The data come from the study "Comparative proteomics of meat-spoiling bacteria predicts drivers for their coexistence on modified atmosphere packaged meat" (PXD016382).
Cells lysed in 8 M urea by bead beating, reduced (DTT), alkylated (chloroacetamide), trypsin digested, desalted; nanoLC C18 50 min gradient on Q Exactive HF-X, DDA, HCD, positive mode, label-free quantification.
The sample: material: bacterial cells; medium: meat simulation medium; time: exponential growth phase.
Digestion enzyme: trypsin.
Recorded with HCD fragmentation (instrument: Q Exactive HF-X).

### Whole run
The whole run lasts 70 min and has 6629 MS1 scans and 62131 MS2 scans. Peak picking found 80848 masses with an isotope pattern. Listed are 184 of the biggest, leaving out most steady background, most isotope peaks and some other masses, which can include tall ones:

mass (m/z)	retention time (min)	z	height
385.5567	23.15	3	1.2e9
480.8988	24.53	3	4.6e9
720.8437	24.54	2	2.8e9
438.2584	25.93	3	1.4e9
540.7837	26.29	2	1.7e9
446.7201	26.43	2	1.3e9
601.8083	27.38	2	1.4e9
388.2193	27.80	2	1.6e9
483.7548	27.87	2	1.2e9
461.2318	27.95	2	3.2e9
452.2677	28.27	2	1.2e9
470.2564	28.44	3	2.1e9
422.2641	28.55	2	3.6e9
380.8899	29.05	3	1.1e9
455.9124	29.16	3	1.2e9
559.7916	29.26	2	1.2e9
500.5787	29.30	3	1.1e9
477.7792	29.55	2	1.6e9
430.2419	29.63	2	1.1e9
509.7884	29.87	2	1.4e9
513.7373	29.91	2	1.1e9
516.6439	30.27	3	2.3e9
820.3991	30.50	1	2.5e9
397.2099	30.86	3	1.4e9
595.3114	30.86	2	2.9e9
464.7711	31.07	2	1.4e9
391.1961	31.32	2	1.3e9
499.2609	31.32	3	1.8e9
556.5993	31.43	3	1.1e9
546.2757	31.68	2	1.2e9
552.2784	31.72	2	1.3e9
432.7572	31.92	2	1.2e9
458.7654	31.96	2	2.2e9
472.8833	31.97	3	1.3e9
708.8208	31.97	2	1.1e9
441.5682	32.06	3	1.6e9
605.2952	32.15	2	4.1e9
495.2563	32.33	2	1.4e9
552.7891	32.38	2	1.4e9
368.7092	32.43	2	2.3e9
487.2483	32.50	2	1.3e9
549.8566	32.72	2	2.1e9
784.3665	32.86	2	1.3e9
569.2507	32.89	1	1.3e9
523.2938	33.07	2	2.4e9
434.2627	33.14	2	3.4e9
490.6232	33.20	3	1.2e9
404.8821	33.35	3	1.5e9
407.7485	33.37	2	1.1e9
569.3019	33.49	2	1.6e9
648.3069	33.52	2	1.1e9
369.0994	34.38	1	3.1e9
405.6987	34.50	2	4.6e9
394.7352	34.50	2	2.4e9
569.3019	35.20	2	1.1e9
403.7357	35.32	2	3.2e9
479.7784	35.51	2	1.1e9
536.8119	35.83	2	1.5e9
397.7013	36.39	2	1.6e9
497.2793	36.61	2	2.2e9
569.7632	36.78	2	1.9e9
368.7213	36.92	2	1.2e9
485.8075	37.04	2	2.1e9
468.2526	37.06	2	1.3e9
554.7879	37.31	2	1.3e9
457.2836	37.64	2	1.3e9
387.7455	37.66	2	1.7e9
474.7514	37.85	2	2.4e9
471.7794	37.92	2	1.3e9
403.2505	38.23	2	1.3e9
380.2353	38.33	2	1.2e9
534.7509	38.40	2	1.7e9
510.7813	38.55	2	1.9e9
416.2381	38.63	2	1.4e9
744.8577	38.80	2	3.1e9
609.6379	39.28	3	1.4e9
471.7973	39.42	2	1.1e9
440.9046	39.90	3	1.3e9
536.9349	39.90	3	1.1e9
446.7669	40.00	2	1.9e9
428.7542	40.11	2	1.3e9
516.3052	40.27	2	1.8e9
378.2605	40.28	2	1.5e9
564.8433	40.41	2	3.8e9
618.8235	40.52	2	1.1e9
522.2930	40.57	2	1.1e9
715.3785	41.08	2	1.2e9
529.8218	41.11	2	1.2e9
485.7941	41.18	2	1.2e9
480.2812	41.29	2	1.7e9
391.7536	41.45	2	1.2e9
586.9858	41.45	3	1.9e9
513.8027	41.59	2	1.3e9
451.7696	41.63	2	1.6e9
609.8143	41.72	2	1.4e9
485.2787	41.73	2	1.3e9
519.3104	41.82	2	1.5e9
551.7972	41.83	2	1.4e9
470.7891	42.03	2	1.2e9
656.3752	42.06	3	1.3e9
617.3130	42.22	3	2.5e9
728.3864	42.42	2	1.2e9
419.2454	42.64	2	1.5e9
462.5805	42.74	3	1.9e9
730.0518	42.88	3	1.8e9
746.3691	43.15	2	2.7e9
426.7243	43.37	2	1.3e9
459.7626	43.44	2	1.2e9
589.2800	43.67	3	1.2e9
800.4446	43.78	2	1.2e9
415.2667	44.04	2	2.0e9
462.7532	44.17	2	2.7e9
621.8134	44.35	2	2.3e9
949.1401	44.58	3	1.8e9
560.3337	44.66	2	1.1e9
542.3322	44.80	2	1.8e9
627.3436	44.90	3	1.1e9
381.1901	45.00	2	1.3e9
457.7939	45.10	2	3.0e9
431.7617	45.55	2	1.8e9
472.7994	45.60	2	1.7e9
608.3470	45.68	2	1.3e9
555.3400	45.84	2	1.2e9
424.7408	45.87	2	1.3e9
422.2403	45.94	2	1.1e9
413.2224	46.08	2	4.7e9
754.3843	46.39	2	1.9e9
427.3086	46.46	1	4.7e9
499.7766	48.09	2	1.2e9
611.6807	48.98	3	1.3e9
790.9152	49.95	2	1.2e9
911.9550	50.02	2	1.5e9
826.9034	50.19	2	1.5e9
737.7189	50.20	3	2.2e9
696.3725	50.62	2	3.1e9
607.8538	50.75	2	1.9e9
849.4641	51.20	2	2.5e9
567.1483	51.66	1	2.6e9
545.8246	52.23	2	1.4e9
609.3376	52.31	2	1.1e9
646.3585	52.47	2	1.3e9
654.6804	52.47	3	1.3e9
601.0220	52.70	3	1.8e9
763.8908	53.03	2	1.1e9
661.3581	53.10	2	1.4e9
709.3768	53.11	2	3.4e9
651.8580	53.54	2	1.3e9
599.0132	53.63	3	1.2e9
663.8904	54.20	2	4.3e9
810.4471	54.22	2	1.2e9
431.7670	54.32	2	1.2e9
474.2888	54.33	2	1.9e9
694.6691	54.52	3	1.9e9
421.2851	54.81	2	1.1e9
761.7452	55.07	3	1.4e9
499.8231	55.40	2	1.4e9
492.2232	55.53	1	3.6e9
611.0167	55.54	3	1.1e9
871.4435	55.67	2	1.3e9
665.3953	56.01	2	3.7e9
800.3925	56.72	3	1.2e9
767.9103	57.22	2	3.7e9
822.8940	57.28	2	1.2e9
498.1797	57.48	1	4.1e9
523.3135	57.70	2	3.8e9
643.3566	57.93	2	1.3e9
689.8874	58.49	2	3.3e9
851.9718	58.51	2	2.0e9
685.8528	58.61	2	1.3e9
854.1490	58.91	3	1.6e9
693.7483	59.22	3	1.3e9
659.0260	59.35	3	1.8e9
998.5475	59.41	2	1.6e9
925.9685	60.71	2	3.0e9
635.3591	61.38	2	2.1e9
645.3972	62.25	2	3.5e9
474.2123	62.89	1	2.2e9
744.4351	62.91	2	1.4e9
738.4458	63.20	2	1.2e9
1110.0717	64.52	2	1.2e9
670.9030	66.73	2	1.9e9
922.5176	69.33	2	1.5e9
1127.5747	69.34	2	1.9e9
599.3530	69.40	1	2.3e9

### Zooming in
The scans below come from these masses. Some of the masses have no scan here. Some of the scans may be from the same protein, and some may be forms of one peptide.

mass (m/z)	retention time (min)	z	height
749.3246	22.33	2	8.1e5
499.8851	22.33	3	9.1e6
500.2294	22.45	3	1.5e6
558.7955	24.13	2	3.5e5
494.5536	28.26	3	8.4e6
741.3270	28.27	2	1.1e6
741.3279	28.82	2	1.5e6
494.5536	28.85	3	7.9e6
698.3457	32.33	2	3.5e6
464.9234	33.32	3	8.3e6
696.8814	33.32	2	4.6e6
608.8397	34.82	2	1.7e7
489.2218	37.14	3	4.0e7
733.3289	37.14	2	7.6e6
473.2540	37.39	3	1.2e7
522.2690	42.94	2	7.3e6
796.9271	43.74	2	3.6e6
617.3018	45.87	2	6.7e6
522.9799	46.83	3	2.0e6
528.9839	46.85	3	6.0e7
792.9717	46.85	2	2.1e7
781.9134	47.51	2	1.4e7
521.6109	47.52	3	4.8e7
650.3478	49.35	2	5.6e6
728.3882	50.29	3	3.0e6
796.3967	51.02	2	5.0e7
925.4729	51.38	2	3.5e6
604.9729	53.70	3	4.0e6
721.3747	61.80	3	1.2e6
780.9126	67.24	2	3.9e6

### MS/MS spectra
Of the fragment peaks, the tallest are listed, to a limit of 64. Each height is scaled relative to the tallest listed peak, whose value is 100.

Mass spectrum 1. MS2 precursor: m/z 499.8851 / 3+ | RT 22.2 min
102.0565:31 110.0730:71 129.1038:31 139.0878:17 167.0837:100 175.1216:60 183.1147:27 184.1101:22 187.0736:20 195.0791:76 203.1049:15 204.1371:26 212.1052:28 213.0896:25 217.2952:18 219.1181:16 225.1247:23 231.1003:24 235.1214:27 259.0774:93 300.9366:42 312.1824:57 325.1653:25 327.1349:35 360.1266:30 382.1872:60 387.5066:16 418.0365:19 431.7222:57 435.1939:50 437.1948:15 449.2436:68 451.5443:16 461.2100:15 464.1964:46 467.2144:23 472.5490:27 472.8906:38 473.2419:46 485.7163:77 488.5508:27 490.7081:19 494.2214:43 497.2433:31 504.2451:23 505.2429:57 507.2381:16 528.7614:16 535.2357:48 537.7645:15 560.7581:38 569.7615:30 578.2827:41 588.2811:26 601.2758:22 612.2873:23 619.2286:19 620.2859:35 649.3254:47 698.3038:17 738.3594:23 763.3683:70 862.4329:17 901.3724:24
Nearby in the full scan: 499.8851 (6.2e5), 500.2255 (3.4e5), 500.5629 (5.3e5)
Peak identities:
ion	m/z
y1	175.1216
y2	312.1824
y3	449.2436
y3++	225.1247
y4	578.2827
y5	649.3254
y5++	325.1653
y6	763.3683
y6++	382.1872
y7	862.4329
y7++	431.7222
y8++	505.2429
y9++	569.7615
y10++	620.2859
b2	259.0774
b3	360.1266
y8-CH4SO++	473.2419
y9-CH4SO++	537.7645
y9-H2O++	560.7581
b2-CH4SO	195.0791
imm(E)	102.0565
imm(H)	110.0730
Match: [Gln->pyro-Glu]-QM[Oxidation]TEM[Oxidation]VNAEHHR 0.99
Protein: DAK2 domain-containing protein (RAK27_17205, A0AAW9K3M9)

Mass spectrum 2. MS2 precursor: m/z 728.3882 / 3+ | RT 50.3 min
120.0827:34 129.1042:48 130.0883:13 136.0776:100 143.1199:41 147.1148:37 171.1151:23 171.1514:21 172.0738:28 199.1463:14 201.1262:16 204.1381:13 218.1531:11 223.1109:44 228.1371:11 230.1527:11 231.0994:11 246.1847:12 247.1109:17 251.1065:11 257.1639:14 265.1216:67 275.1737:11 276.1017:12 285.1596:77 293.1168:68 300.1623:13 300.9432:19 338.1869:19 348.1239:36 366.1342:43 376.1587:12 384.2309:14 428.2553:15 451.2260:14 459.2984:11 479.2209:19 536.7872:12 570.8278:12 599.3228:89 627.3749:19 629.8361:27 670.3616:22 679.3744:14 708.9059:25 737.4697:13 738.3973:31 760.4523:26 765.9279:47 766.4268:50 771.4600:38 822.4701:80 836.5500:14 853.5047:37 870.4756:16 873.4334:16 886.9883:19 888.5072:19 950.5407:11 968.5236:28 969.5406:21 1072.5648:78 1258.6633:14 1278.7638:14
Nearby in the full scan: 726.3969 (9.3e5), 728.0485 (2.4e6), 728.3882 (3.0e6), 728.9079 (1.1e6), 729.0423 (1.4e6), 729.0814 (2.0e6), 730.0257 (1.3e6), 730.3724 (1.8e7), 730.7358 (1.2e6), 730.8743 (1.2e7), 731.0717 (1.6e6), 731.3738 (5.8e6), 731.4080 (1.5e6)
Peak identities:
ion	m/z
y1	147.1148
y2	218.1531
y3	275.1737
y5	459.2984
y5++	230.1527
y8	760.4523
y9	888.5072
b3	376.1587
y1-H2O	129.1042
y1-NH3	130.0883
y2-NH3	201.1262
y3-H2O	257.1639
imm(F)	120.0827
Match: M[Oxidation]EVTKLEGNQFQAMVAIGAK via the M+2 peak 0.80; else none of these 0.20
Protein: DAK2 domain-containing protein (RAK27_17205, A0AAW9K3M9), if the peptide is right

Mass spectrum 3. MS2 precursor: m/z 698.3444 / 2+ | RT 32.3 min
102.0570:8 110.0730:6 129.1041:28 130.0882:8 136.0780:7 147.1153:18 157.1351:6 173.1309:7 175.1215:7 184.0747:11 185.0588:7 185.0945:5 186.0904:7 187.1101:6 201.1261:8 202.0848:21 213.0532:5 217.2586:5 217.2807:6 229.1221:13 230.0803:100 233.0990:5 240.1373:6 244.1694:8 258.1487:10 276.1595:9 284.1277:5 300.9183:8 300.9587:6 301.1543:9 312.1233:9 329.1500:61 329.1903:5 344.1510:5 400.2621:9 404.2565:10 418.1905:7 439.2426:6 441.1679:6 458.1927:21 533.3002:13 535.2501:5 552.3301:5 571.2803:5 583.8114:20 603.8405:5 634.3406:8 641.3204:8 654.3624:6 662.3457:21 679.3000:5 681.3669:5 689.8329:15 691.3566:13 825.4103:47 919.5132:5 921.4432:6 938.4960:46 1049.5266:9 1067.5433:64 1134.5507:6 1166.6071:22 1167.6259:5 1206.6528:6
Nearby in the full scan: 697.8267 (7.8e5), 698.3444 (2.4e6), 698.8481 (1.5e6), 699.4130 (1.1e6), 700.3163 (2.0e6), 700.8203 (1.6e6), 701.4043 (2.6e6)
Peak identities:
ion	m/z
y1	147.1153
y2	276.1595
y3	404.2565
y4	533.3002
y5	662.3457
y6	825.4103
y7	938.4960
y8	1067.5433
y9	1166.6071
y9++	583.8114
y10++	641.3204
b2	230.0803
b3	329.1500
b4	458.1927
b5	571.2803
y1-H2O	129.1041
y1-NH3	130.0882
y2-H2O	258.1487
y8-H2O	1049.5266
b2-NH3	213.0532
b3-NH3	312.1233
b4-NH3	441.1679
a2	202.0848
a3	301.1543
parent-NH3++	689.8329
internal VE-CO	201.1261
internal VE	229.1221
internal DVE	344.1510
internal ELYE	535.2501
imm(E)	102.0570
imm(Y)	136.0780
Match: NDVELYEEKEK 0.99
Protein: Chromosome partition protein Smc (smc, A0AAW9JV18)

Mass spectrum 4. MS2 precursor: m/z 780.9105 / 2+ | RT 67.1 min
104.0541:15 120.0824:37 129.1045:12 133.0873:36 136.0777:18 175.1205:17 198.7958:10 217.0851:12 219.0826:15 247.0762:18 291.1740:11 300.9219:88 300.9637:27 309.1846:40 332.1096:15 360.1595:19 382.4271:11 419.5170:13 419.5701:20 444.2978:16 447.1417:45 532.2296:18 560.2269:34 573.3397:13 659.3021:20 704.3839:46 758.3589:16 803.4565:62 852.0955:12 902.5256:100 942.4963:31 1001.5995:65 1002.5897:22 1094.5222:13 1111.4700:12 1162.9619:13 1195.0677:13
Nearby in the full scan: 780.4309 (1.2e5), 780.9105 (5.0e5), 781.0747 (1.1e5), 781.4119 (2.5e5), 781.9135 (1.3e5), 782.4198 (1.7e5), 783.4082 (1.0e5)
Peak identities:
ion	m/z
y1	175.1205
y4	444.2978
y5	573.3397
y6	704.3839
y7	803.4565
y8	902.5256
y9	1001.5995
b2	217.0851
b3	332.1096
b4	447.1417
b5	560.2269
b6	659.3021
b7	758.3589
a5	532.2296
imm(M)	104.0541
Match: DTDDLVVVMEAVVR 0.99
Protein: DAK2 domain-containing protein (RAK27_17205, A0AAW9K3M9)

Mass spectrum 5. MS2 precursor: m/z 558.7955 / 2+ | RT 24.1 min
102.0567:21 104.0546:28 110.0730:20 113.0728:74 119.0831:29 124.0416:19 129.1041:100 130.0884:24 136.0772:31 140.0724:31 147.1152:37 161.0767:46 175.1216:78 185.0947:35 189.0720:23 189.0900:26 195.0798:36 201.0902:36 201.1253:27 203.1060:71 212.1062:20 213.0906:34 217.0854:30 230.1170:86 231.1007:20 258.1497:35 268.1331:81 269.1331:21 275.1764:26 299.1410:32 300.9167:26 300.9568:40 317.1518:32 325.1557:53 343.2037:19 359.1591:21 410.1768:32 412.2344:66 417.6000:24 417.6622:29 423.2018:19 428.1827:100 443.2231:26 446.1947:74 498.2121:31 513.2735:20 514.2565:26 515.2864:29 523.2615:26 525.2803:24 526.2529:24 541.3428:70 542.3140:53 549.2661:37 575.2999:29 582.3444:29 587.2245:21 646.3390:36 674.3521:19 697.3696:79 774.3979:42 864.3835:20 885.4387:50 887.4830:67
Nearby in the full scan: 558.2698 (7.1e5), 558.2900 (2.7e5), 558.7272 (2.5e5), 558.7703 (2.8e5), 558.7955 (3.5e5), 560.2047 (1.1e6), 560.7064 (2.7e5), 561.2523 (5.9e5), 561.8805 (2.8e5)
Peak identities:
ion	m/z
y1	175.1216
y5	575.2999
y6	646.3390
y7	774.3979
y8	887.4830
b2	230.1170
b3	343.2037
b2-H2O	212.1062
b2-NH3	213.0906
b5-NH3	525.2803
Match: TQLQASANQR 0.90
Protein: Chromosome partition protein Smc (smc, A0AAW9JV18)
Looks chimeric with: ETGMDAVHQK/2 at m/z 558.27, with y1 147.1152, b2 231.1007, y2 275.1764, y3 412.2344, y5 582.3444, y6 697.3696, y8 885.4387

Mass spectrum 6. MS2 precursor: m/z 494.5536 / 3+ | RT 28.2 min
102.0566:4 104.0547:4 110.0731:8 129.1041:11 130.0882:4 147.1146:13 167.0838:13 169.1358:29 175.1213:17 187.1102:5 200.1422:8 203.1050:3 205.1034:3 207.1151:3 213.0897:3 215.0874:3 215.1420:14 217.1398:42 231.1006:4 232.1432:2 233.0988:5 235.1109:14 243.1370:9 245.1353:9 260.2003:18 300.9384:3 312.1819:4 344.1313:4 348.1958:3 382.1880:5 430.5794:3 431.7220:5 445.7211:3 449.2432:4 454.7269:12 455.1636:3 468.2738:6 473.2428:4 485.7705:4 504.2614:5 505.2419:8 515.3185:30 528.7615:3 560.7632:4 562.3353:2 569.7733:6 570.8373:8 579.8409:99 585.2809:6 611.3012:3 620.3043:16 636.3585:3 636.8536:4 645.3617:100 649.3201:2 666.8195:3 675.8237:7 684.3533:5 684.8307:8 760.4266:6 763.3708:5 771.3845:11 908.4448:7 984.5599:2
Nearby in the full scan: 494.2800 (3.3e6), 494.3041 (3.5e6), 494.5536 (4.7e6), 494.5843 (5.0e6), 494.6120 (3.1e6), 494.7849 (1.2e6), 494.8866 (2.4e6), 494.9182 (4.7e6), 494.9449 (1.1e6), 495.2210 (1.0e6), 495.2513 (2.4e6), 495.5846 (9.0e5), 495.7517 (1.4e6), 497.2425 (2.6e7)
Relative to scan 1, the neutral mass is about 15.99 Da lighter. Shared peaks include scan 1's y1, y2, y3, y5, y6, y6++, y7++ and y8++. Shifted by that mass: that scan's b3 to 344.1313.
Peak identities:
ion	m/z
y1	175.1213
y2	312.1819
y3	449.2432
y5	649.3201
y6	763.3708
y6++	382.1880
y7++	431.7220
y8++	505.2419
b3	344.1313
y8-CH4SO++	473.2428
y9-H2O++	560.7632
b4-H2O	455.1636
a2	215.0874
imm(E)	102.0566
imm(M)	104.0547
imm(H)	110.0731
Match: [Gln->pyro-Glu]-QMTEM[Oxidation]VNAEHHR 0.90
Protein: DAK2 domain-containing protein (RAK27_17205, A0AAW9K3M9)

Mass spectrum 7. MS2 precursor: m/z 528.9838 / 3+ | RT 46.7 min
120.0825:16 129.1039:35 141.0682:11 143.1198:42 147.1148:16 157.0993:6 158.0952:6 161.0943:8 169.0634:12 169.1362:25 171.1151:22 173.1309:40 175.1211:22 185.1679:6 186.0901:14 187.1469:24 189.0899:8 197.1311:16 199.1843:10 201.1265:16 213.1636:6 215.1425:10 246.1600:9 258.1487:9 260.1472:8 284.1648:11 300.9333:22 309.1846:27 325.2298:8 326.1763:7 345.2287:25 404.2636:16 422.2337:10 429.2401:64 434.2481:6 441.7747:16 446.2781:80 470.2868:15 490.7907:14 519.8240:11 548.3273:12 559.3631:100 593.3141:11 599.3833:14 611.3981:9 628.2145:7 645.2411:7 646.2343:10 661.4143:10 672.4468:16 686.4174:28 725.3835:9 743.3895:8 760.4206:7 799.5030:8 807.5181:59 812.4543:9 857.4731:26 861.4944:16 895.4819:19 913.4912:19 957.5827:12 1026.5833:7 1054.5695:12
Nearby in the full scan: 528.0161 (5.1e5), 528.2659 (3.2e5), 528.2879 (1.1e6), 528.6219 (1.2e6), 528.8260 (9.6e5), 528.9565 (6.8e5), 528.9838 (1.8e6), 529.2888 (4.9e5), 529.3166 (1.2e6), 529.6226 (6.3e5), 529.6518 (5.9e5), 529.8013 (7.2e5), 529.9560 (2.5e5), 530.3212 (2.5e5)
Peak identities:
ion	m/z
y1	175.1211
y2	246.1600
y3	345.2287
y4	446.2781
y5	559.3631
y6	672.4468
b2	171.1151
b9	913.4912
b10	1026.5833
y1-NH3	158.0952
b9-H2O	895.4819
a2	143.1198
internal KPV	325.2298
internal PVE	326.1763
Match: AVMKPVEGTILTVAR 0.99
Protein: DAK2 domain-containing protein (RAK27_17205, A0AAW9K3M9)
Looks chimeric with: VGTLSPEILK/2 at m/z 528.83, with y1 147.1148, b2 157.0993, b3 258.1487, y5 599.3833, y6 686.4174, y7 799.5030

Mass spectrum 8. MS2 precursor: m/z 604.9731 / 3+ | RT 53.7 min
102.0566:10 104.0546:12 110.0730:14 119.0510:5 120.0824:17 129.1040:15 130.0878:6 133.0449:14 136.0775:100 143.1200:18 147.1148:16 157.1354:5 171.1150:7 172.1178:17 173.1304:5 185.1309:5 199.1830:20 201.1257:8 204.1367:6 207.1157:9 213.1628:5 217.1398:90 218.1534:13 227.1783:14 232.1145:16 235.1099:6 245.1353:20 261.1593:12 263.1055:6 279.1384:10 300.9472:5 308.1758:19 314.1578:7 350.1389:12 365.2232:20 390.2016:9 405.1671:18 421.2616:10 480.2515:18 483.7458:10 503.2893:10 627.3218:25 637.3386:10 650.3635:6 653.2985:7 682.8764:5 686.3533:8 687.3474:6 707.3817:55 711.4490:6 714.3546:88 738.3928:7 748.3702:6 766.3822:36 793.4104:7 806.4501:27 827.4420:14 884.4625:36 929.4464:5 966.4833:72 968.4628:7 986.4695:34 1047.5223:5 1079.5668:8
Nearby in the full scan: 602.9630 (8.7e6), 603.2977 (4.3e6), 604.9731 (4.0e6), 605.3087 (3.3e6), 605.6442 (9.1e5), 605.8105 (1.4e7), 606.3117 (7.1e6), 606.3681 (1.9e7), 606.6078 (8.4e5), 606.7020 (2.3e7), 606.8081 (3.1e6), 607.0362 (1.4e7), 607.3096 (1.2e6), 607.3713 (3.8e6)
Peak identities:
ion	m/z
y1	147.1148
y2	218.1534
y3	365.2232
y4	480.2515
y5	627.3218
y6	714.3546
y7	827.4420
y8	884.4625
y9	1047.5223
b2	171.1150
b3	308.1758
b4	421.2616
b6	637.3386
b7	766.3822
b8	929.4464
b9	986.4695
y1-H2O	129.1040
y1-NH3	130.0878
y2-NH3	201.1257
y4-NH3++	232.1145
b7-H2O	748.3702
b9-H2O	968.4628
a2	143.1200
a7	738.3928
internal SF-CO	207.1157
internal SF	235.1099
internal FD	263.1055
internal EYG	350.1389
imm(E)	102.0566
imm(H)	110.0730
imm(F)	120.0824
imm(Y)	136.0775
Match: LGHLSEEYGLSFDFAK 0.99
Protein: Chromosome partition protein Smc (smc, A0AAW9JV18)

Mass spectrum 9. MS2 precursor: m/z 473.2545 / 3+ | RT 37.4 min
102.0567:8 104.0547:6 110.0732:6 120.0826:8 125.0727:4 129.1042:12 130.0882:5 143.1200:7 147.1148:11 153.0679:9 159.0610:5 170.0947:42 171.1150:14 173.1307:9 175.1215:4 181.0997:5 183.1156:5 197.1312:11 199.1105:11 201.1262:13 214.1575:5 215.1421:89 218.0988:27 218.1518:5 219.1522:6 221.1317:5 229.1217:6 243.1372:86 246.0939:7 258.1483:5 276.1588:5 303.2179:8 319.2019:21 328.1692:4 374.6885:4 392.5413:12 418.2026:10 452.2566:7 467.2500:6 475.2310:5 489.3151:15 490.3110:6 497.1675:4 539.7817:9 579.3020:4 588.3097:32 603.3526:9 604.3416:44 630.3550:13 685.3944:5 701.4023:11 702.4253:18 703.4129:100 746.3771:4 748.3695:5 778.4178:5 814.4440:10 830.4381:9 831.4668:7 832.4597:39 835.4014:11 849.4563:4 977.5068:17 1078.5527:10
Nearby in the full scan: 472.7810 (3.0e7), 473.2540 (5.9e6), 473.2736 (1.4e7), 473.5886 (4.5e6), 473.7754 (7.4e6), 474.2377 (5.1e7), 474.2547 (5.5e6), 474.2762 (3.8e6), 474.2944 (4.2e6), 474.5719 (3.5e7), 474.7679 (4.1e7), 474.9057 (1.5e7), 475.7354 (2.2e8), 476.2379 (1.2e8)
Peak identities:
ion	m/z
y1	175.1215
y2	303.2179
y6	748.3695
y6++	374.6885
y7	835.4014
y7++	418.2026
b4-H2O	452.2566
a2	214.1575
parent-H2O+++	467.2500
imm(E)	102.0567
Match: QIDLISSENDKR 0.90
Protein: Chromosome partition protein Smc (smc, A0AAW9JV18)
Looks chimeric with: IEVNGITAK/2 at m/z 472.78, with y1 147.1148, y2 218.1518, b2 243.1372, y3 319.2019, y6 603.3526, y7 702.4253, y8 831.4668

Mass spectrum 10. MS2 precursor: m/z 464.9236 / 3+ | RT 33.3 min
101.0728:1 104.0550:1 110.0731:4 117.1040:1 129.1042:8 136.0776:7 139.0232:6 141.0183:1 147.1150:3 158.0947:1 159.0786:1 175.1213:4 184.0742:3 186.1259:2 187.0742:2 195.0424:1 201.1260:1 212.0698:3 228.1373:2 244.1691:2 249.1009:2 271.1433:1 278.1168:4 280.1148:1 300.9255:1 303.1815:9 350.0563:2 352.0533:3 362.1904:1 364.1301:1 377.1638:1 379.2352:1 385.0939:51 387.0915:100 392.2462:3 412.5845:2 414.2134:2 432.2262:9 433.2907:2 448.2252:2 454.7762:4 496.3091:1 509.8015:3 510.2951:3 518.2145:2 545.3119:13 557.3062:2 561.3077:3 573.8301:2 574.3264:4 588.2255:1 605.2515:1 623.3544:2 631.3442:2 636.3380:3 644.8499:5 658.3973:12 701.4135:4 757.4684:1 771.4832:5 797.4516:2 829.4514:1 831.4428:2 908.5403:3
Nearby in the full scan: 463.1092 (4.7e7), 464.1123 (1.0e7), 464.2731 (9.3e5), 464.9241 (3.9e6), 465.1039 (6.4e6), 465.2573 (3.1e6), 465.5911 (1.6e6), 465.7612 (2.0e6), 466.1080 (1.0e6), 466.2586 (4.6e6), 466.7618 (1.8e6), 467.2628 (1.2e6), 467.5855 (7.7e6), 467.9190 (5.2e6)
Peak identities:
ion	m/z
y1	175.1213
y2	303.1815
y3	432.2262
y4	545.3119
y5	658.3973
y6	771.4832
y7	908.5403
y7++	454.7762
y1-NH3	158.0947
y3-H2O	414.2134
y8-H2O++	509.8015
y8-NH3++	510.2951
y9-H2O++	573.8301
y9-NH3++	574.3264
y10-NH3++	631.3442
b2-NH3	212.0698
b5-NH3	605.2515
imm(Q)	101.0728
imm(H)	110.0731
Match: NNQQHILLEQR 0.99
Protein: Chromosome partition protein Smc (smc, A0AAW9JV18)

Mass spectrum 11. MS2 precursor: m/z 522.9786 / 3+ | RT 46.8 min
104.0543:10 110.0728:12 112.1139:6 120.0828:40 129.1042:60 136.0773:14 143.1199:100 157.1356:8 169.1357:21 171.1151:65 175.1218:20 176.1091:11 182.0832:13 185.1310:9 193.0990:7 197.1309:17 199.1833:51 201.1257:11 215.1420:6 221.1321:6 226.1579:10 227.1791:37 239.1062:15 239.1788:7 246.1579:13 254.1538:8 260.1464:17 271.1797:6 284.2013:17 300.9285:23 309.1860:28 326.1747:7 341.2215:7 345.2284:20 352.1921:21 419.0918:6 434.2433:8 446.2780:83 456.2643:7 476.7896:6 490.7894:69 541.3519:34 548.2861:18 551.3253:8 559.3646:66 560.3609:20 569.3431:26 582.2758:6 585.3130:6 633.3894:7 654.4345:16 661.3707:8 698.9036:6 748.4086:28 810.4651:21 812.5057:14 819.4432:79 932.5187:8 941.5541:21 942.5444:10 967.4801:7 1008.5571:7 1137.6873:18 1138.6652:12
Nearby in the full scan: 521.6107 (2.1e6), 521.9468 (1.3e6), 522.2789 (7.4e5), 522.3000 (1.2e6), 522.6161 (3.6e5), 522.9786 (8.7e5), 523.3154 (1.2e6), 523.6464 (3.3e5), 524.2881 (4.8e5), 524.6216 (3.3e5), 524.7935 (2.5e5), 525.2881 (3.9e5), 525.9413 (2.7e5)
Peak identities:
ion	m/z
y1	175.1218
y2	246.1579
y3	345.2284
y4	446.2780
y5	559.3646
y8	812.5057
y9	941.5541
y11	1137.6873
y11++	569.3431
y12++	633.3894
y13++	698.9036
b2	171.1151
b10	1008.5571
y5-H2O	541.3519
y5-H2O++	271.1797
y6-H2O	654.4345
a2	143.1199
internal GT[Dehydrated]I	254.1538
internal PVE	326.1747
imm(M)	104.0543
Match: AVMKPVEGT[Dehydrated]ILTVAR 0.45; else none of these 0.55
Protein: DAK2 domain-containing protein (RAK27_17205, A0AAW9K3M9), if the peptide is right

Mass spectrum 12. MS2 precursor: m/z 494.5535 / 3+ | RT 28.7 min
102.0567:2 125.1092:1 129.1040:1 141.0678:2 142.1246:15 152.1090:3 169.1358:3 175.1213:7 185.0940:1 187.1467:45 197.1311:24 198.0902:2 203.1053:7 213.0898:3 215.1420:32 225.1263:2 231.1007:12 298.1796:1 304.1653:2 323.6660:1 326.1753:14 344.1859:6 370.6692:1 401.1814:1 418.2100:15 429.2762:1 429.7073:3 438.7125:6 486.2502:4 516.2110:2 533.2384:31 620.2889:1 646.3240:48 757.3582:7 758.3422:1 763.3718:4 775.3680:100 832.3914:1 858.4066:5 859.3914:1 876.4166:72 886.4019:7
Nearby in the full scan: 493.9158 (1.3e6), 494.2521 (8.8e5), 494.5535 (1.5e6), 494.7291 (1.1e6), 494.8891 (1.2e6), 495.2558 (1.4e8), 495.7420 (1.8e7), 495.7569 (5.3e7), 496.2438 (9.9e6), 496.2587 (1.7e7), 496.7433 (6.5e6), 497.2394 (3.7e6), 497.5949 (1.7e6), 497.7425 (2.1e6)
Relative to scan 1, the neutral mass is about 15.99 Da lighter. Recurring here: that scan's y1, y3++, y6 and y10++.
Peak identities:
ion	m/z
y1	175.1213
y3++	225.1263
y6	763.3718
y10++	620.2889
Match: [Gln->pyro-Glu]-QMTEM[Oxidation]VNAEHHR 0.85; else none of these 0.15
Protein: DAK2 domain-containing protein (RAK27_17205, A0AAW9K3M9)

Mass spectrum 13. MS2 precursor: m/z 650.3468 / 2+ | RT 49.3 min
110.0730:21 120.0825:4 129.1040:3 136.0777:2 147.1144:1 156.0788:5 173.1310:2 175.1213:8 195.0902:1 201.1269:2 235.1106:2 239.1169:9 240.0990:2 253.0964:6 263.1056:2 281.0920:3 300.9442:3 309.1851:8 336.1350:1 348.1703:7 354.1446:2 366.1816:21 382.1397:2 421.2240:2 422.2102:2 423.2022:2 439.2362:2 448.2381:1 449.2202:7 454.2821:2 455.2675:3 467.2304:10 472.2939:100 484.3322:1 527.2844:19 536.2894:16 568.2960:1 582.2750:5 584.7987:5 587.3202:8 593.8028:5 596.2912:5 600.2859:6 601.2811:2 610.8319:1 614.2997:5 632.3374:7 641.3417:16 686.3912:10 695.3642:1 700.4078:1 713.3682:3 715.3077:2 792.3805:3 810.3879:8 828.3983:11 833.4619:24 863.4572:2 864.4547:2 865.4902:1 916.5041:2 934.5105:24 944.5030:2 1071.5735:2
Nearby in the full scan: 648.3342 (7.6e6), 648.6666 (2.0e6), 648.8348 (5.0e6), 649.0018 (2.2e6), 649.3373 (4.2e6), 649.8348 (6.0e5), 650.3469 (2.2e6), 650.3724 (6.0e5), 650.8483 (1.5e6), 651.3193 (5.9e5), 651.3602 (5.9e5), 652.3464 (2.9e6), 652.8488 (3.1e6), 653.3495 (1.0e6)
Peak identities: nothing assigned
Match: unidentified

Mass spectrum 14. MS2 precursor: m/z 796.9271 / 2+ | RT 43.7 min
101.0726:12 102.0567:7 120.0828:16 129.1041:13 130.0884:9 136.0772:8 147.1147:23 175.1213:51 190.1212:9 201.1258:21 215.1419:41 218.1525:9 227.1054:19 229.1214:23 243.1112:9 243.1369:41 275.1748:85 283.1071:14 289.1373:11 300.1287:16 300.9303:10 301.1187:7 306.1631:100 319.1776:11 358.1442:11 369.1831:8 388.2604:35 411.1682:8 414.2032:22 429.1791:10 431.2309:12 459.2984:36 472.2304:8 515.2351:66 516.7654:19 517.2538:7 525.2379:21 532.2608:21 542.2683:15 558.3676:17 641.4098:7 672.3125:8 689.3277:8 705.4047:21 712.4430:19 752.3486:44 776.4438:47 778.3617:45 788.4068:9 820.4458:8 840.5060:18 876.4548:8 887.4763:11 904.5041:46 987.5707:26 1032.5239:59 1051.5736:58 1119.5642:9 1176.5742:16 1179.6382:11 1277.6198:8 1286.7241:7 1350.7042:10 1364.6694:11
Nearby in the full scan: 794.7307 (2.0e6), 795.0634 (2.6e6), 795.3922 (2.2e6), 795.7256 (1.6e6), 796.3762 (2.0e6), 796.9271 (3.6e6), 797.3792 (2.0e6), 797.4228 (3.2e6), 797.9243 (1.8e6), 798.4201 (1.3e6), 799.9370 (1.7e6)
Peak identities:
ion	m/z
y1	147.1147
y2	218.1525
y3	275.1748
y4	388.2604
y5	459.2984
y6	558.3676
y7	705.4047
y8	776.4438
y9	904.5041
y10	1051.5736
y11	1179.6382
y13	1350.7042
b2	243.1369
b4	414.2032
b5	542.2683
b6	689.3277
y1-H2O	129.1041
y1-NH3	130.0884
y2-NH3	201.1258
y7-CH4SO	641.4098
y8-CH4SO	712.4430
y9-CH4SO	840.5060
y9-NH3	887.4763
y10-CH4SO	987.5707
b5-NH3	525.2379
b6-NH3	672.3125
a2	215.1419
parent-NH3++	788.4068
internal NQ	243.1112
internal EGN-H2O	283.1071
internal EGN	301.1187
internal EGNQ	429.1791
imm(Q)	101.0726
imm(E)	102.0567
imm(F)	120.0828
Match: LEGNQFQAM[Oxidation]VAIGAK 0.90
Protein: DAK2 domain-containing protein (RAK27_17205, A0AAW9K3M9)

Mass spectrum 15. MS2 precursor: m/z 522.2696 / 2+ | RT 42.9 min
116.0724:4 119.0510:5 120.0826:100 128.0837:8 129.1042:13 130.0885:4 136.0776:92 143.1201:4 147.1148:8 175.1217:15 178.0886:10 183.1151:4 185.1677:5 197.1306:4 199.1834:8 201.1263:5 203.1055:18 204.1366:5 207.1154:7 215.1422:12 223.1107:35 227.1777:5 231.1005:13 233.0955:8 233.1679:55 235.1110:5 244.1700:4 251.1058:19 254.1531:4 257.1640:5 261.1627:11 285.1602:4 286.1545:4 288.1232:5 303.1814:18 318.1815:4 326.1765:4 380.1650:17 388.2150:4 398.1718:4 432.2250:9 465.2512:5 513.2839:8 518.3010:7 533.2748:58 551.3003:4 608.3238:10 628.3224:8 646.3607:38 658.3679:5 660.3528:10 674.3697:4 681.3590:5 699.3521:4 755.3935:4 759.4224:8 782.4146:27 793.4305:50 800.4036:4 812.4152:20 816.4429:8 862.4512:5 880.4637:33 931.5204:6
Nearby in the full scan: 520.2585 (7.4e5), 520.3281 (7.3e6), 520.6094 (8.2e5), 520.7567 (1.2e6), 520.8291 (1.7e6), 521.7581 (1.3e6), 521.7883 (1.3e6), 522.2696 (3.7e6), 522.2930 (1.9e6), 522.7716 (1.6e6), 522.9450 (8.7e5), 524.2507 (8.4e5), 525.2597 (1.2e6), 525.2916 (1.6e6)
Peak identities:
ion	m/z
y1	175.1217
y2	303.1814
y3	432.2250
y4	533.2748
y5	646.3607
y6	793.4305
y7	880.4637
b2	251.1058
b3	398.1718
y2-NH3	286.1545
y6-H2O++	388.2150
y7-H2O	862.4512
b2-H2O	233.0955
b3-H2O	380.1650
a2	223.1107
internal LT-H2O	197.1306
internal SF-CO	207.1154
internal LT	215.1422
internal FL-CO	233.1679
internal SF	235.1110
internal FL	261.1627
imm(F)	120.0826
imm(Y)	136.0776
Match: YSFLTEQR 0.99
Protein: Chromosome partition protein Smc (smc, A0AAW9JV18)
Looks chimeric with: TEGFGGFTAR/2 at m/z 521.76, with b2 231.1005, b3 288.1232, y5 551.3003, y6 608.3238, y7 755.3935, y8 812.4152

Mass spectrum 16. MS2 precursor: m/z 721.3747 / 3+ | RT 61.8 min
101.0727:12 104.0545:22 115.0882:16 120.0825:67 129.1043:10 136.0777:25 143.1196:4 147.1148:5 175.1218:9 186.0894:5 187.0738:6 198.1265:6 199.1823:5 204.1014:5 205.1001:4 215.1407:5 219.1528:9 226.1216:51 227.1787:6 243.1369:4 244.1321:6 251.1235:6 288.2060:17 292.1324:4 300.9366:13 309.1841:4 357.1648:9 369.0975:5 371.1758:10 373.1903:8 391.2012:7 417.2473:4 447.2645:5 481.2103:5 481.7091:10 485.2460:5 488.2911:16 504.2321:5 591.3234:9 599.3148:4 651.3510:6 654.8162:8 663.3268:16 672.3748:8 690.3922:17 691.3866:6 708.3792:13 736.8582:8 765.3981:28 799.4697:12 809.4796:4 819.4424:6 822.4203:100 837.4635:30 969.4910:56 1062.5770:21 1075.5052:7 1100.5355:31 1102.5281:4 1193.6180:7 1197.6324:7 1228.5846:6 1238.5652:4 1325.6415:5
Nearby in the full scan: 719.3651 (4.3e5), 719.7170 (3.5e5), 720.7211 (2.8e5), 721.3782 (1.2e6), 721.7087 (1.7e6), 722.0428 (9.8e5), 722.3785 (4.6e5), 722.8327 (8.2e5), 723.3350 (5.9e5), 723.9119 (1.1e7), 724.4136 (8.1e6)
Peak identities:
ion	m/z
y1	175.1218
y2	288.2060
y3	417.2473
y4	488.2911
y5	651.3510
y6	708.3792
y7	765.3981
y8	822.4203
y9	969.4910
y9++	485.2460
y10	1100.5355
y11	1228.5846
y12	1325.6415
y12++	663.3268
y13++	736.8582
b2	244.1321
b3	391.2012
b5	591.3234
b6	690.3922
b7	837.4635
b9	1062.5770
b10	1193.6180
y12-NH3++	654.8162
b2-H2O	226.1216
b3-H2O	373.1903
b6-H2O	672.3748
b7-H2O	819.4424
internal FG	205.1001
internal EL-CO	215.1407
internal EL	243.1369
internal GYA	292.1324
internal PQM	357.1648
internal FSIV	447.2645
internal FPQM	504.2321
imm(Q)	101.0727
imm(M)	104.0545
imm(F)	120.0825
imm(Y)	136.0777
Match: DKFSIVFPQMFGGGYAELR 0.99
Protein: Chromosome partition protein Smc (smc, A0AAW9JV18)

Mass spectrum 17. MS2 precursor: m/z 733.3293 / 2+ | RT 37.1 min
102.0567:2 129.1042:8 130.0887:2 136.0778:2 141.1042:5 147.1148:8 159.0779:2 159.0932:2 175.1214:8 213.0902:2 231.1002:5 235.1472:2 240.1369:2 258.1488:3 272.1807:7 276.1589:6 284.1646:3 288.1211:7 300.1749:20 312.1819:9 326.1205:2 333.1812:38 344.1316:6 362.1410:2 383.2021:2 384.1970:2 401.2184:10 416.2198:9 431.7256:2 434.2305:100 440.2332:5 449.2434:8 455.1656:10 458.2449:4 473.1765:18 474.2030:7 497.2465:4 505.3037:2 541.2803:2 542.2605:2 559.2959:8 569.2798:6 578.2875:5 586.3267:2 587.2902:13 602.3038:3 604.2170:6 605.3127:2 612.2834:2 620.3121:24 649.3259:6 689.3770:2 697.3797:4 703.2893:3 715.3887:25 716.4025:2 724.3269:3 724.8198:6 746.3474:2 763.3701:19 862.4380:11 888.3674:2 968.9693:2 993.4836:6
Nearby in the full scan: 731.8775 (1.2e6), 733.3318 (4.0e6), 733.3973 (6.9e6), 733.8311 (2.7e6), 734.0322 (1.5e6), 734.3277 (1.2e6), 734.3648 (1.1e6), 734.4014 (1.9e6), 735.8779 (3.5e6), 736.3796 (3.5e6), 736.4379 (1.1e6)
Against scan 6, this peptide measures about 15.99 Da lighter. The peaks in common include scan 6's b3, y1, y2, y3, y5, y6 and y7++. Moved by the same mass, divided by the ion's charge: scan 6's y8++ to 497.2465.
Peak identities:
ion	m/z
y1	175.1214
y2	312.1819
y3	449.2434
y4	578.2875
y5	649.3259
y6	763.3701
y7	862.4380
y7++	431.7256
y8	993.4836
y8++	497.2465
b3	344.1316
b4	473.1765
b5	604.2170
b6	703.2893
b8	888.3674
y6-NH3	746.3474
b3-H2O	326.1205
b4-H2O	455.1656
parent-H2O++	724.3269
parent-NH3++	724.8198
internal MTE	362.1410
imm(E)	102.0567
Match: [Gln->pyro-Glu]-QMTEMVNAEHHR 0.99
Protein: DAK2 domain-containing protein (RAK27_17205, A0AAW9K3M9)

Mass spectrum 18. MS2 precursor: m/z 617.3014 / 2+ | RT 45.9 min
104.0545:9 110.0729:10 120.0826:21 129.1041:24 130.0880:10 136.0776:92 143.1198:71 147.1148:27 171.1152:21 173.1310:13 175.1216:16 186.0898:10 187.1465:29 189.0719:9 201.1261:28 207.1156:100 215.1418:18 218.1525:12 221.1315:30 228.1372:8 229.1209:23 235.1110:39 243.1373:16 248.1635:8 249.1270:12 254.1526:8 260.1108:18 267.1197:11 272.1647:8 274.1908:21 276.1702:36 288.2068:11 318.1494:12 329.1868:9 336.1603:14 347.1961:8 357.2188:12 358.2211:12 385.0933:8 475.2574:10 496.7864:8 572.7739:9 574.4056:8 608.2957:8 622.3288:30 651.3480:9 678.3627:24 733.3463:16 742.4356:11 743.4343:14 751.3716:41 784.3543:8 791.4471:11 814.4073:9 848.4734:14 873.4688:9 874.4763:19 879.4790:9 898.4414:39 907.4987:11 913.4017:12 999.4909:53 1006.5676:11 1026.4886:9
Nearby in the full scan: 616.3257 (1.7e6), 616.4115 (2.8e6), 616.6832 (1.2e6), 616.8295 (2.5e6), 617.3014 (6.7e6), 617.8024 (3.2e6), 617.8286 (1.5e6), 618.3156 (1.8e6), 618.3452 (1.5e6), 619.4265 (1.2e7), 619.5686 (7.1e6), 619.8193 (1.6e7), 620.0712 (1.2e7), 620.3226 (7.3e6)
Peak identities:
ion	m/z
y1	147.1148
y2	218.1525
y3	347.1961
y4	475.2574
y5	622.3288
y6	751.3716
y7	898.4414
y8	999.4909
b2	235.1110
b3	336.1603
y1-H2O	129.1041
y1-NH3	130.0880
y2-NH3	201.1261
y3-H2O	329.1868
y9-H2O++	572.7739
b3-H2O	318.1494
a2	207.1156
parent-H2O++	608.2957
internal TF-CO	221.1315
internal TF	249.1270
imm(F)	120.0826
imm(Y)	136.0776
Match: AYTFEFQEAK 0.99
Protein: Chromosome partition protein Smc (smc, A0AAW9JV18)
Looks chimeric with: GITINTSHIEYETDTR/3 at m/z 617.31, with b2 171.1152, y1 175.1216, b3 272.1647, y2 276.1702, y6 784.3543, y7 913.4017, y8 1026.4886

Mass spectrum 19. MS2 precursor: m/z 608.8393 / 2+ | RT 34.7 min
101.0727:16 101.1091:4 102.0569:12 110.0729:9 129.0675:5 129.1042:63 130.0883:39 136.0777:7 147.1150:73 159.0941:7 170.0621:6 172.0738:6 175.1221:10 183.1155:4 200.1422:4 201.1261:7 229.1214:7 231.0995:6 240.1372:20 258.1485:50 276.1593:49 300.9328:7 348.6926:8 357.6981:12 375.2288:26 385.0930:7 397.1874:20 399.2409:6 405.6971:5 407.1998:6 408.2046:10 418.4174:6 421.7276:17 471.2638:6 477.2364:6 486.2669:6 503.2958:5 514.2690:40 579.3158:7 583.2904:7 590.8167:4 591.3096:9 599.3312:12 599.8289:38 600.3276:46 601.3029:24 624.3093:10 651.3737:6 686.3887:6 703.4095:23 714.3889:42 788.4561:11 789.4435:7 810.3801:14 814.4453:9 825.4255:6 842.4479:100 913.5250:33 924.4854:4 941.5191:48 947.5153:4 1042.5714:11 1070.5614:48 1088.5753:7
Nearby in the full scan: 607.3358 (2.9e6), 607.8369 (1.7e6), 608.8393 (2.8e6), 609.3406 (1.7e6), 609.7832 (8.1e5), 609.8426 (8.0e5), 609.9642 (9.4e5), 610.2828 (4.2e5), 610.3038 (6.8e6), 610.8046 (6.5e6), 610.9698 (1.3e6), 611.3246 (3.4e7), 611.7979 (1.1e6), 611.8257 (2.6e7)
Peak identities:
ion	m/z
y1	147.1150
y2	276.1593
y3	375.2288
y6	703.4095
b3	399.2409
b4	514.2690
b5	601.3029
b6	714.3889
b6++	357.6981
b7	842.4479
b7++	421.7276
b8	941.5191
b8++	471.2638
b9	1070.5614
y1-H2O	129.1042
y1-NH3	130.0883
y2-H2O	258.1485
y4-NH3	486.2669
y6-NH3	686.3887
b5-H2O	583.2904
b6-H2O++	348.6926
b7-NH3	825.4255
b8-NH3	924.4854
a8	913.5250
a9	1042.5714
parent-H2O++	599.8289
parent-NH3++	600.3276
internal SL-H2O	183.1155
internal SL	201.1261
internal VE	229.1214
imm(Q)	101.0727
imm(K)	101.1091
imm(E)	102.0569
Match: RLEDSLQVEK 0.99
Protein: Chromosome partition protein Smc (smc, A0AAW9JV18)

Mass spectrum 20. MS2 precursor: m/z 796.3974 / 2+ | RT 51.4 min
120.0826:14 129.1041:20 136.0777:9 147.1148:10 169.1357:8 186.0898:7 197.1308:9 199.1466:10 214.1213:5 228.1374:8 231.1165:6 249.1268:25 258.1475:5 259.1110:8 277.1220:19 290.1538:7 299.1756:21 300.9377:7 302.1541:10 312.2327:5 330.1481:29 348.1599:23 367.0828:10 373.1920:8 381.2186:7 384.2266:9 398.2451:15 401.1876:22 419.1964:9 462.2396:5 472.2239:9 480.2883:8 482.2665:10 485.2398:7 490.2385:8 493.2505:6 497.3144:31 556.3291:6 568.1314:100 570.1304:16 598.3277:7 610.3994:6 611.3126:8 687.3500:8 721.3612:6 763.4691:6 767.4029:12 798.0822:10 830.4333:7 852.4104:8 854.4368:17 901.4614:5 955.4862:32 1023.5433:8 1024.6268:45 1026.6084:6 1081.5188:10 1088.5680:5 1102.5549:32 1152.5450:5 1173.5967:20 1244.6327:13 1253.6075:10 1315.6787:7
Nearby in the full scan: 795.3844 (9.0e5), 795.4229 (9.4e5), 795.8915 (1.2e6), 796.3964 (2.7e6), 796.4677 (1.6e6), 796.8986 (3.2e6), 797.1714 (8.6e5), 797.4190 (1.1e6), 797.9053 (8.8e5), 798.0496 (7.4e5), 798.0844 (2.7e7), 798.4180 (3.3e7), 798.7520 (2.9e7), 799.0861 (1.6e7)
Peak identities:
ion	m/z
y1	147.1148
y3	381.2186
y4	482.2665
y5	611.3126
y7	767.4029
y8	854.4368
y9	955.4862
y10	1102.5549
y11	1173.5967
y12	1244.6327
y13	1315.6787
b2	277.1220
b3	348.1599
b4	419.1964
b5	490.2385
y1-H2O	129.1041
b2-H2O	259.1110
b3-H2O	330.1481
b4-H2O	401.1876
b5-H2O	472.2239
a2	249.1268
a5	462.2396
internal AAA	214.1213
internal FAA	290.1538
imm(F)	120.0826
imm(Y)	136.0777
Match: EFAAAFTSGVETAYK 0.99
Protein: DAK2 domain-containing protein (RAK27_17205, A0AAW9K3M9)

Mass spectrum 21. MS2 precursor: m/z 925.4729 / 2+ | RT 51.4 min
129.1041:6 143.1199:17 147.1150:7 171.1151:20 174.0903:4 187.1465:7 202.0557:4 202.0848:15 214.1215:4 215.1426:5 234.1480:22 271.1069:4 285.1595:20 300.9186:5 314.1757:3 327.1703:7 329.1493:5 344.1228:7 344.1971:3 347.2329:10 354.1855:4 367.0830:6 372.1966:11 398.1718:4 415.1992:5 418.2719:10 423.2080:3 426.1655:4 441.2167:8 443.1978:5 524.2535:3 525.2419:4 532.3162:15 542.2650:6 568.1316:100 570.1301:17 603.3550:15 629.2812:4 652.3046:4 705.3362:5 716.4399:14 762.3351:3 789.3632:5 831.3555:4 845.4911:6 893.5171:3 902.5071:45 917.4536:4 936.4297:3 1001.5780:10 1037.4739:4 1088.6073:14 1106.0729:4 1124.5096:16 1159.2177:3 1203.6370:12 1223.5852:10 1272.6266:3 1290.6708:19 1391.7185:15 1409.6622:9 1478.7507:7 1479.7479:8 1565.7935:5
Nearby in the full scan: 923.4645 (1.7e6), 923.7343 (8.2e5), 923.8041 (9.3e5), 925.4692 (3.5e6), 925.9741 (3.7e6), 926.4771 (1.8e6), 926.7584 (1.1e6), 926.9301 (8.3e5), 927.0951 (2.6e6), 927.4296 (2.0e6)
Peak identities:
ion	m/z
y1	147.1150
y2	234.1480
y3	347.2329
y4	418.2719
y5	532.3162
y6	603.3550
y7	716.4399
y8	845.4911
y9	902.5071
y10	1001.5780
y11	1088.6073
y12	1203.6370
y13	1290.6708
y14	1391.7185
y15	1478.7507
y16	1565.7935
b2	171.1151
b3	285.1595
b4	372.1966
b8	762.3351
y1-H2O	129.1041
b4-H2O	354.1855
b5-H2O	441.2167
b6-H2O	542.2650
b9-H2O	831.3555
a2	143.1199
a4	344.1971
internal NS-CO	174.0903
internal NS	202.0848
internal VN	214.1215
internal ELA	314.1757
y15 isotope	1479.7479
Match: AVNSSTSDSVGELANALSK 0.99
Protein: DAK2 domain-containing protein (RAK27_17205, A0AAW9K3M9)

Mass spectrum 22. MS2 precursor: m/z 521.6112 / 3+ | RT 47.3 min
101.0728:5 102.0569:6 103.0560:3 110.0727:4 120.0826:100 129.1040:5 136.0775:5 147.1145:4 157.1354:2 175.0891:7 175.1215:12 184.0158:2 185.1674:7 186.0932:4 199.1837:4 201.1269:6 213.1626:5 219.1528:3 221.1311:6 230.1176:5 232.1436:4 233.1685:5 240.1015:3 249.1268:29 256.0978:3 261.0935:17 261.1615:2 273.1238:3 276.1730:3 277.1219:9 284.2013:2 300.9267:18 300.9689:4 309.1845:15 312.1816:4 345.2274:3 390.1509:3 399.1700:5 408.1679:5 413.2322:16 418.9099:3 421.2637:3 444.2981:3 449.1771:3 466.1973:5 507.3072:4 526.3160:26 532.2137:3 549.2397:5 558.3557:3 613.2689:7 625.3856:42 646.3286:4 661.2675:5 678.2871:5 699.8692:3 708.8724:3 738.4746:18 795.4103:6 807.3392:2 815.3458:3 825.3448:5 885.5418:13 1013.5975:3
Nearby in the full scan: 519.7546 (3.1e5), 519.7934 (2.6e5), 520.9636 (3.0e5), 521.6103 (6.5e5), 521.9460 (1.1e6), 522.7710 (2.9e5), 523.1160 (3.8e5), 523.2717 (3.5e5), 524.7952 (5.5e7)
Peak identities:
ion	m/z
y1	175.1215
y2	312.1816
y3	413.2322
y4	526.3160
y5	625.3856
y6	738.4746
y7	885.5418
y8	1013.5975
y8++	507.3072
b2	277.1219
b4	449.1771
b6	678.2871
b7	825.3448
y12-NH3++	699.8692
b5-H2O	532.2137
b7-H2O	807.3392
a2	249.1268
internal IV-CO	185.1674
internal IV	213.1626
internal TQ	230.1176
internal FI-CO	233.1685
internal FI	261.1615
imm(Q)	101.0728
imm(E)	102.0569
imm(H)	110.0727
imm(F)	120.0826
Match: FEGDTQFIVITHR 0.99
Protein: Chromosome partition protein Smc (smc, A0AAW9JV18)

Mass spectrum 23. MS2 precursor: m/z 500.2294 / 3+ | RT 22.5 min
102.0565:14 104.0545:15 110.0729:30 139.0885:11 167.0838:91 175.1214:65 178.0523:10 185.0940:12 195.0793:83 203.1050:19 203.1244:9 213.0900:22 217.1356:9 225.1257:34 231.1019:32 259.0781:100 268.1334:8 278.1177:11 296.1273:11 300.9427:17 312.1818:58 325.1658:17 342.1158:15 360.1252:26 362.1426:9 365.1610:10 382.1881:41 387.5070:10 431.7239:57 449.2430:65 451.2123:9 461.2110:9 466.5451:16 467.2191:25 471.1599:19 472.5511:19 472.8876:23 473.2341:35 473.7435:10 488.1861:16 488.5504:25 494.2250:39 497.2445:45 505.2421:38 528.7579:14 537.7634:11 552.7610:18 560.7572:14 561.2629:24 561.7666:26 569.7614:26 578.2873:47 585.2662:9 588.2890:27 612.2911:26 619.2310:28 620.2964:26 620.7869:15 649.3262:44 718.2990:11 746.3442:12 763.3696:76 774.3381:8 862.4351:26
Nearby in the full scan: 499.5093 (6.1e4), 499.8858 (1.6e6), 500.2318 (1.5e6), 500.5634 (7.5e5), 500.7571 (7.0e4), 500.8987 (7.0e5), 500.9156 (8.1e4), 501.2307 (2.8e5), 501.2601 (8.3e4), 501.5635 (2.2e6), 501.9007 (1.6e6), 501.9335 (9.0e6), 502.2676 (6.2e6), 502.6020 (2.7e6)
Compared with scan 1, this peptide measures about 1.03 Da heavier. The peaks in common include that scan's y3++, y4, y5, y5++, y6, y6++, y7 and y7++.
Peak identities:
ion	m/z
y1	175.1214
y2	312.1818
y3	449.2430
y3++	225.1257
y4	578.2873
y5	649.3262
y5++	325.1658
y6	763.3696
y6++	382.1881
y7	862.4351
y7++	431.7239
y8++	497.2445
y9++	561.7666
y10++	612.2911
y4-NH3	561.2629
y6-NH3	746.3442
y9-H2O++	552.7610
b2-NH3	259.0781
b3-NH3	360.1252
b4-H2O	488.1861
b5-H2O	619.2310
b6-H2O	718.2990
parent-H2O+++	494.2250
internal TE-CO	203.1050
internal TE-H2O	213.0900
internal TE	231.1019
internal TEM	362.1426
internal TEMV	461.2110
imm(E)	102.0565
imm(M)	104.0545
imm(H)	110.0729
Match: QM[Oxidation]TEMVNAEHHR 0.99
Protein: DAK2 domain-containing protein (RAK27_17205, A0AAW9K3M9)

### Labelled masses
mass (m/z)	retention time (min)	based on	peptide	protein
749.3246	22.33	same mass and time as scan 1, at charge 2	[Gln->pyro-Glu]-QM[Oxidation]TEM[Oxidation]VNAEHHR	DAK2 domain-containing protein (A0AAW9K3M9)
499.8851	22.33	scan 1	[Gln->pyro-Glu]-QM[Oxidation]TEM[Oxidation]VNAEHHR	DAK2 domain-containing protein (A0AAW9K3M9)
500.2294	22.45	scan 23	QM[Oxidation]TEMVNAEHHR	DAK2 domain-containing protein (A0AAW9K3M9)
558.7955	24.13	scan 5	TQLQASANQR	smc
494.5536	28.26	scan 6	[Gln->pyro-Glu]-QMTEM[Oxidation]VNAEHHR	DAK2 domain-containing protein (A0AAW9K3M9)
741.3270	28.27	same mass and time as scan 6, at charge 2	[Gln->pyro-Glu]-QMTEM[Oxidation]VNAEHHR	DAK2 domain-containing protein (A0AAW9K3M9)
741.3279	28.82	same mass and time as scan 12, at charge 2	[Gln->pyro-Glu]-QMTEM[Oxidation]VNAEHHR	DAK2 domain-containing protein (A0AAW9K3M9)
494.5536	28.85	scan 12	[Gln->pyro-Glu]-QMTEM[Oxidation]VNAEHHR	DAK2 domain-containing protein (A0AAW9K3M9)
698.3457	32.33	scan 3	NDVELYEEKEK	smc
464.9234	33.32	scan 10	NNQQHILLEQR	smc
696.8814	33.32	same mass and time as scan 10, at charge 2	NNQQHILLEQR	smc
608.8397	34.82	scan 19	RLEDSLQVEK	smc
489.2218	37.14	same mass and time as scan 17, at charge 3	[Gln->pyro-Glu]-QMTEMVNAEHHR	DAK2 domain-containing protein (A0AAW9K3M9)
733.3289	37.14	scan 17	[Gln->pyro-Glu]-QMTEMVNAEHHR	DAK2 domain-containing protein (A0AAW9K3M9)
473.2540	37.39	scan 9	QIDLISSENDKR	smc
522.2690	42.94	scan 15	YSFLTEQR	smc
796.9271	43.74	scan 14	LEGNQFQAM[Oxidation]VAIGAK	DAK2 domain-containing protein (A0AAW9K3M9)
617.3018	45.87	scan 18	AYTFEFQEAK	smc
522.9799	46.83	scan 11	AVMKPVEGT[Dehydrated]ILTVAR (only a guess)	DAK2 domain-containing protein (A0AAW9K3M9), if the peptide is right
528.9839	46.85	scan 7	AVMKPVEGTILTVAR	DAK2 domain-containing protein (A0AAW9K3M9)
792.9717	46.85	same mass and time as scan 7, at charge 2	AVMKPVEGTILTVAR	DAK2 domain-containing protein (A0AAW9K3M9)
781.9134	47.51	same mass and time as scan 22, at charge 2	FEGDTQFIVITHR	smc
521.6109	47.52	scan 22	FEGDTQFIVITHR	smc
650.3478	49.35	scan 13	unknown	-
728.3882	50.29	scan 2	M[Oxidation]EVTKLEGNQFQAMVAIGAK via the M+2 peak (uncertain)	DAK2 domain-containing protein (A0AAW9K3M9), if the peptide is right
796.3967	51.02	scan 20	EFAAAFTSGVETAYK	DAK2 domain-containing protein (A0AAW9K3M9)
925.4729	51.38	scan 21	AVNSSTSDSVGELANALSK	DAK2 domain-containing protein (A0AAW9K3M9)
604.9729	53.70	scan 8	LGHLSEEYGLSFDFAK	smc
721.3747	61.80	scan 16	DKFSIVFPQMFGGGYAELR	smc
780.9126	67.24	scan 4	DTDDLVVVMEAVVR	DAK2 domain-containing protein (A0AAW9K3M9)

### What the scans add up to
- Scans 1, 4, 6, 7, 12, 14, 17, 20, 21 and 23: 6 peptides of DAK2 domain-containing protein (RAK27_17205, A0AAW9K3M9). These scans cover residues 6-20, 56-74, 109-138, 150-163 and 219-230 of its 555 residues. Scans 2 and 11 may belong here too.
- Scans 3, 5, 8, 9, 10, 15, 16, 18, 19 and 22: 10 peptides of Chromosome partition protein Smc (smc, A0AAW9JV18). These scans cover residues 734-744, 752-761, 791-812, 836-845, 915-925, 943-958, 1002-1009, 1043-1061 and 1139-1151 of its 1190 residues.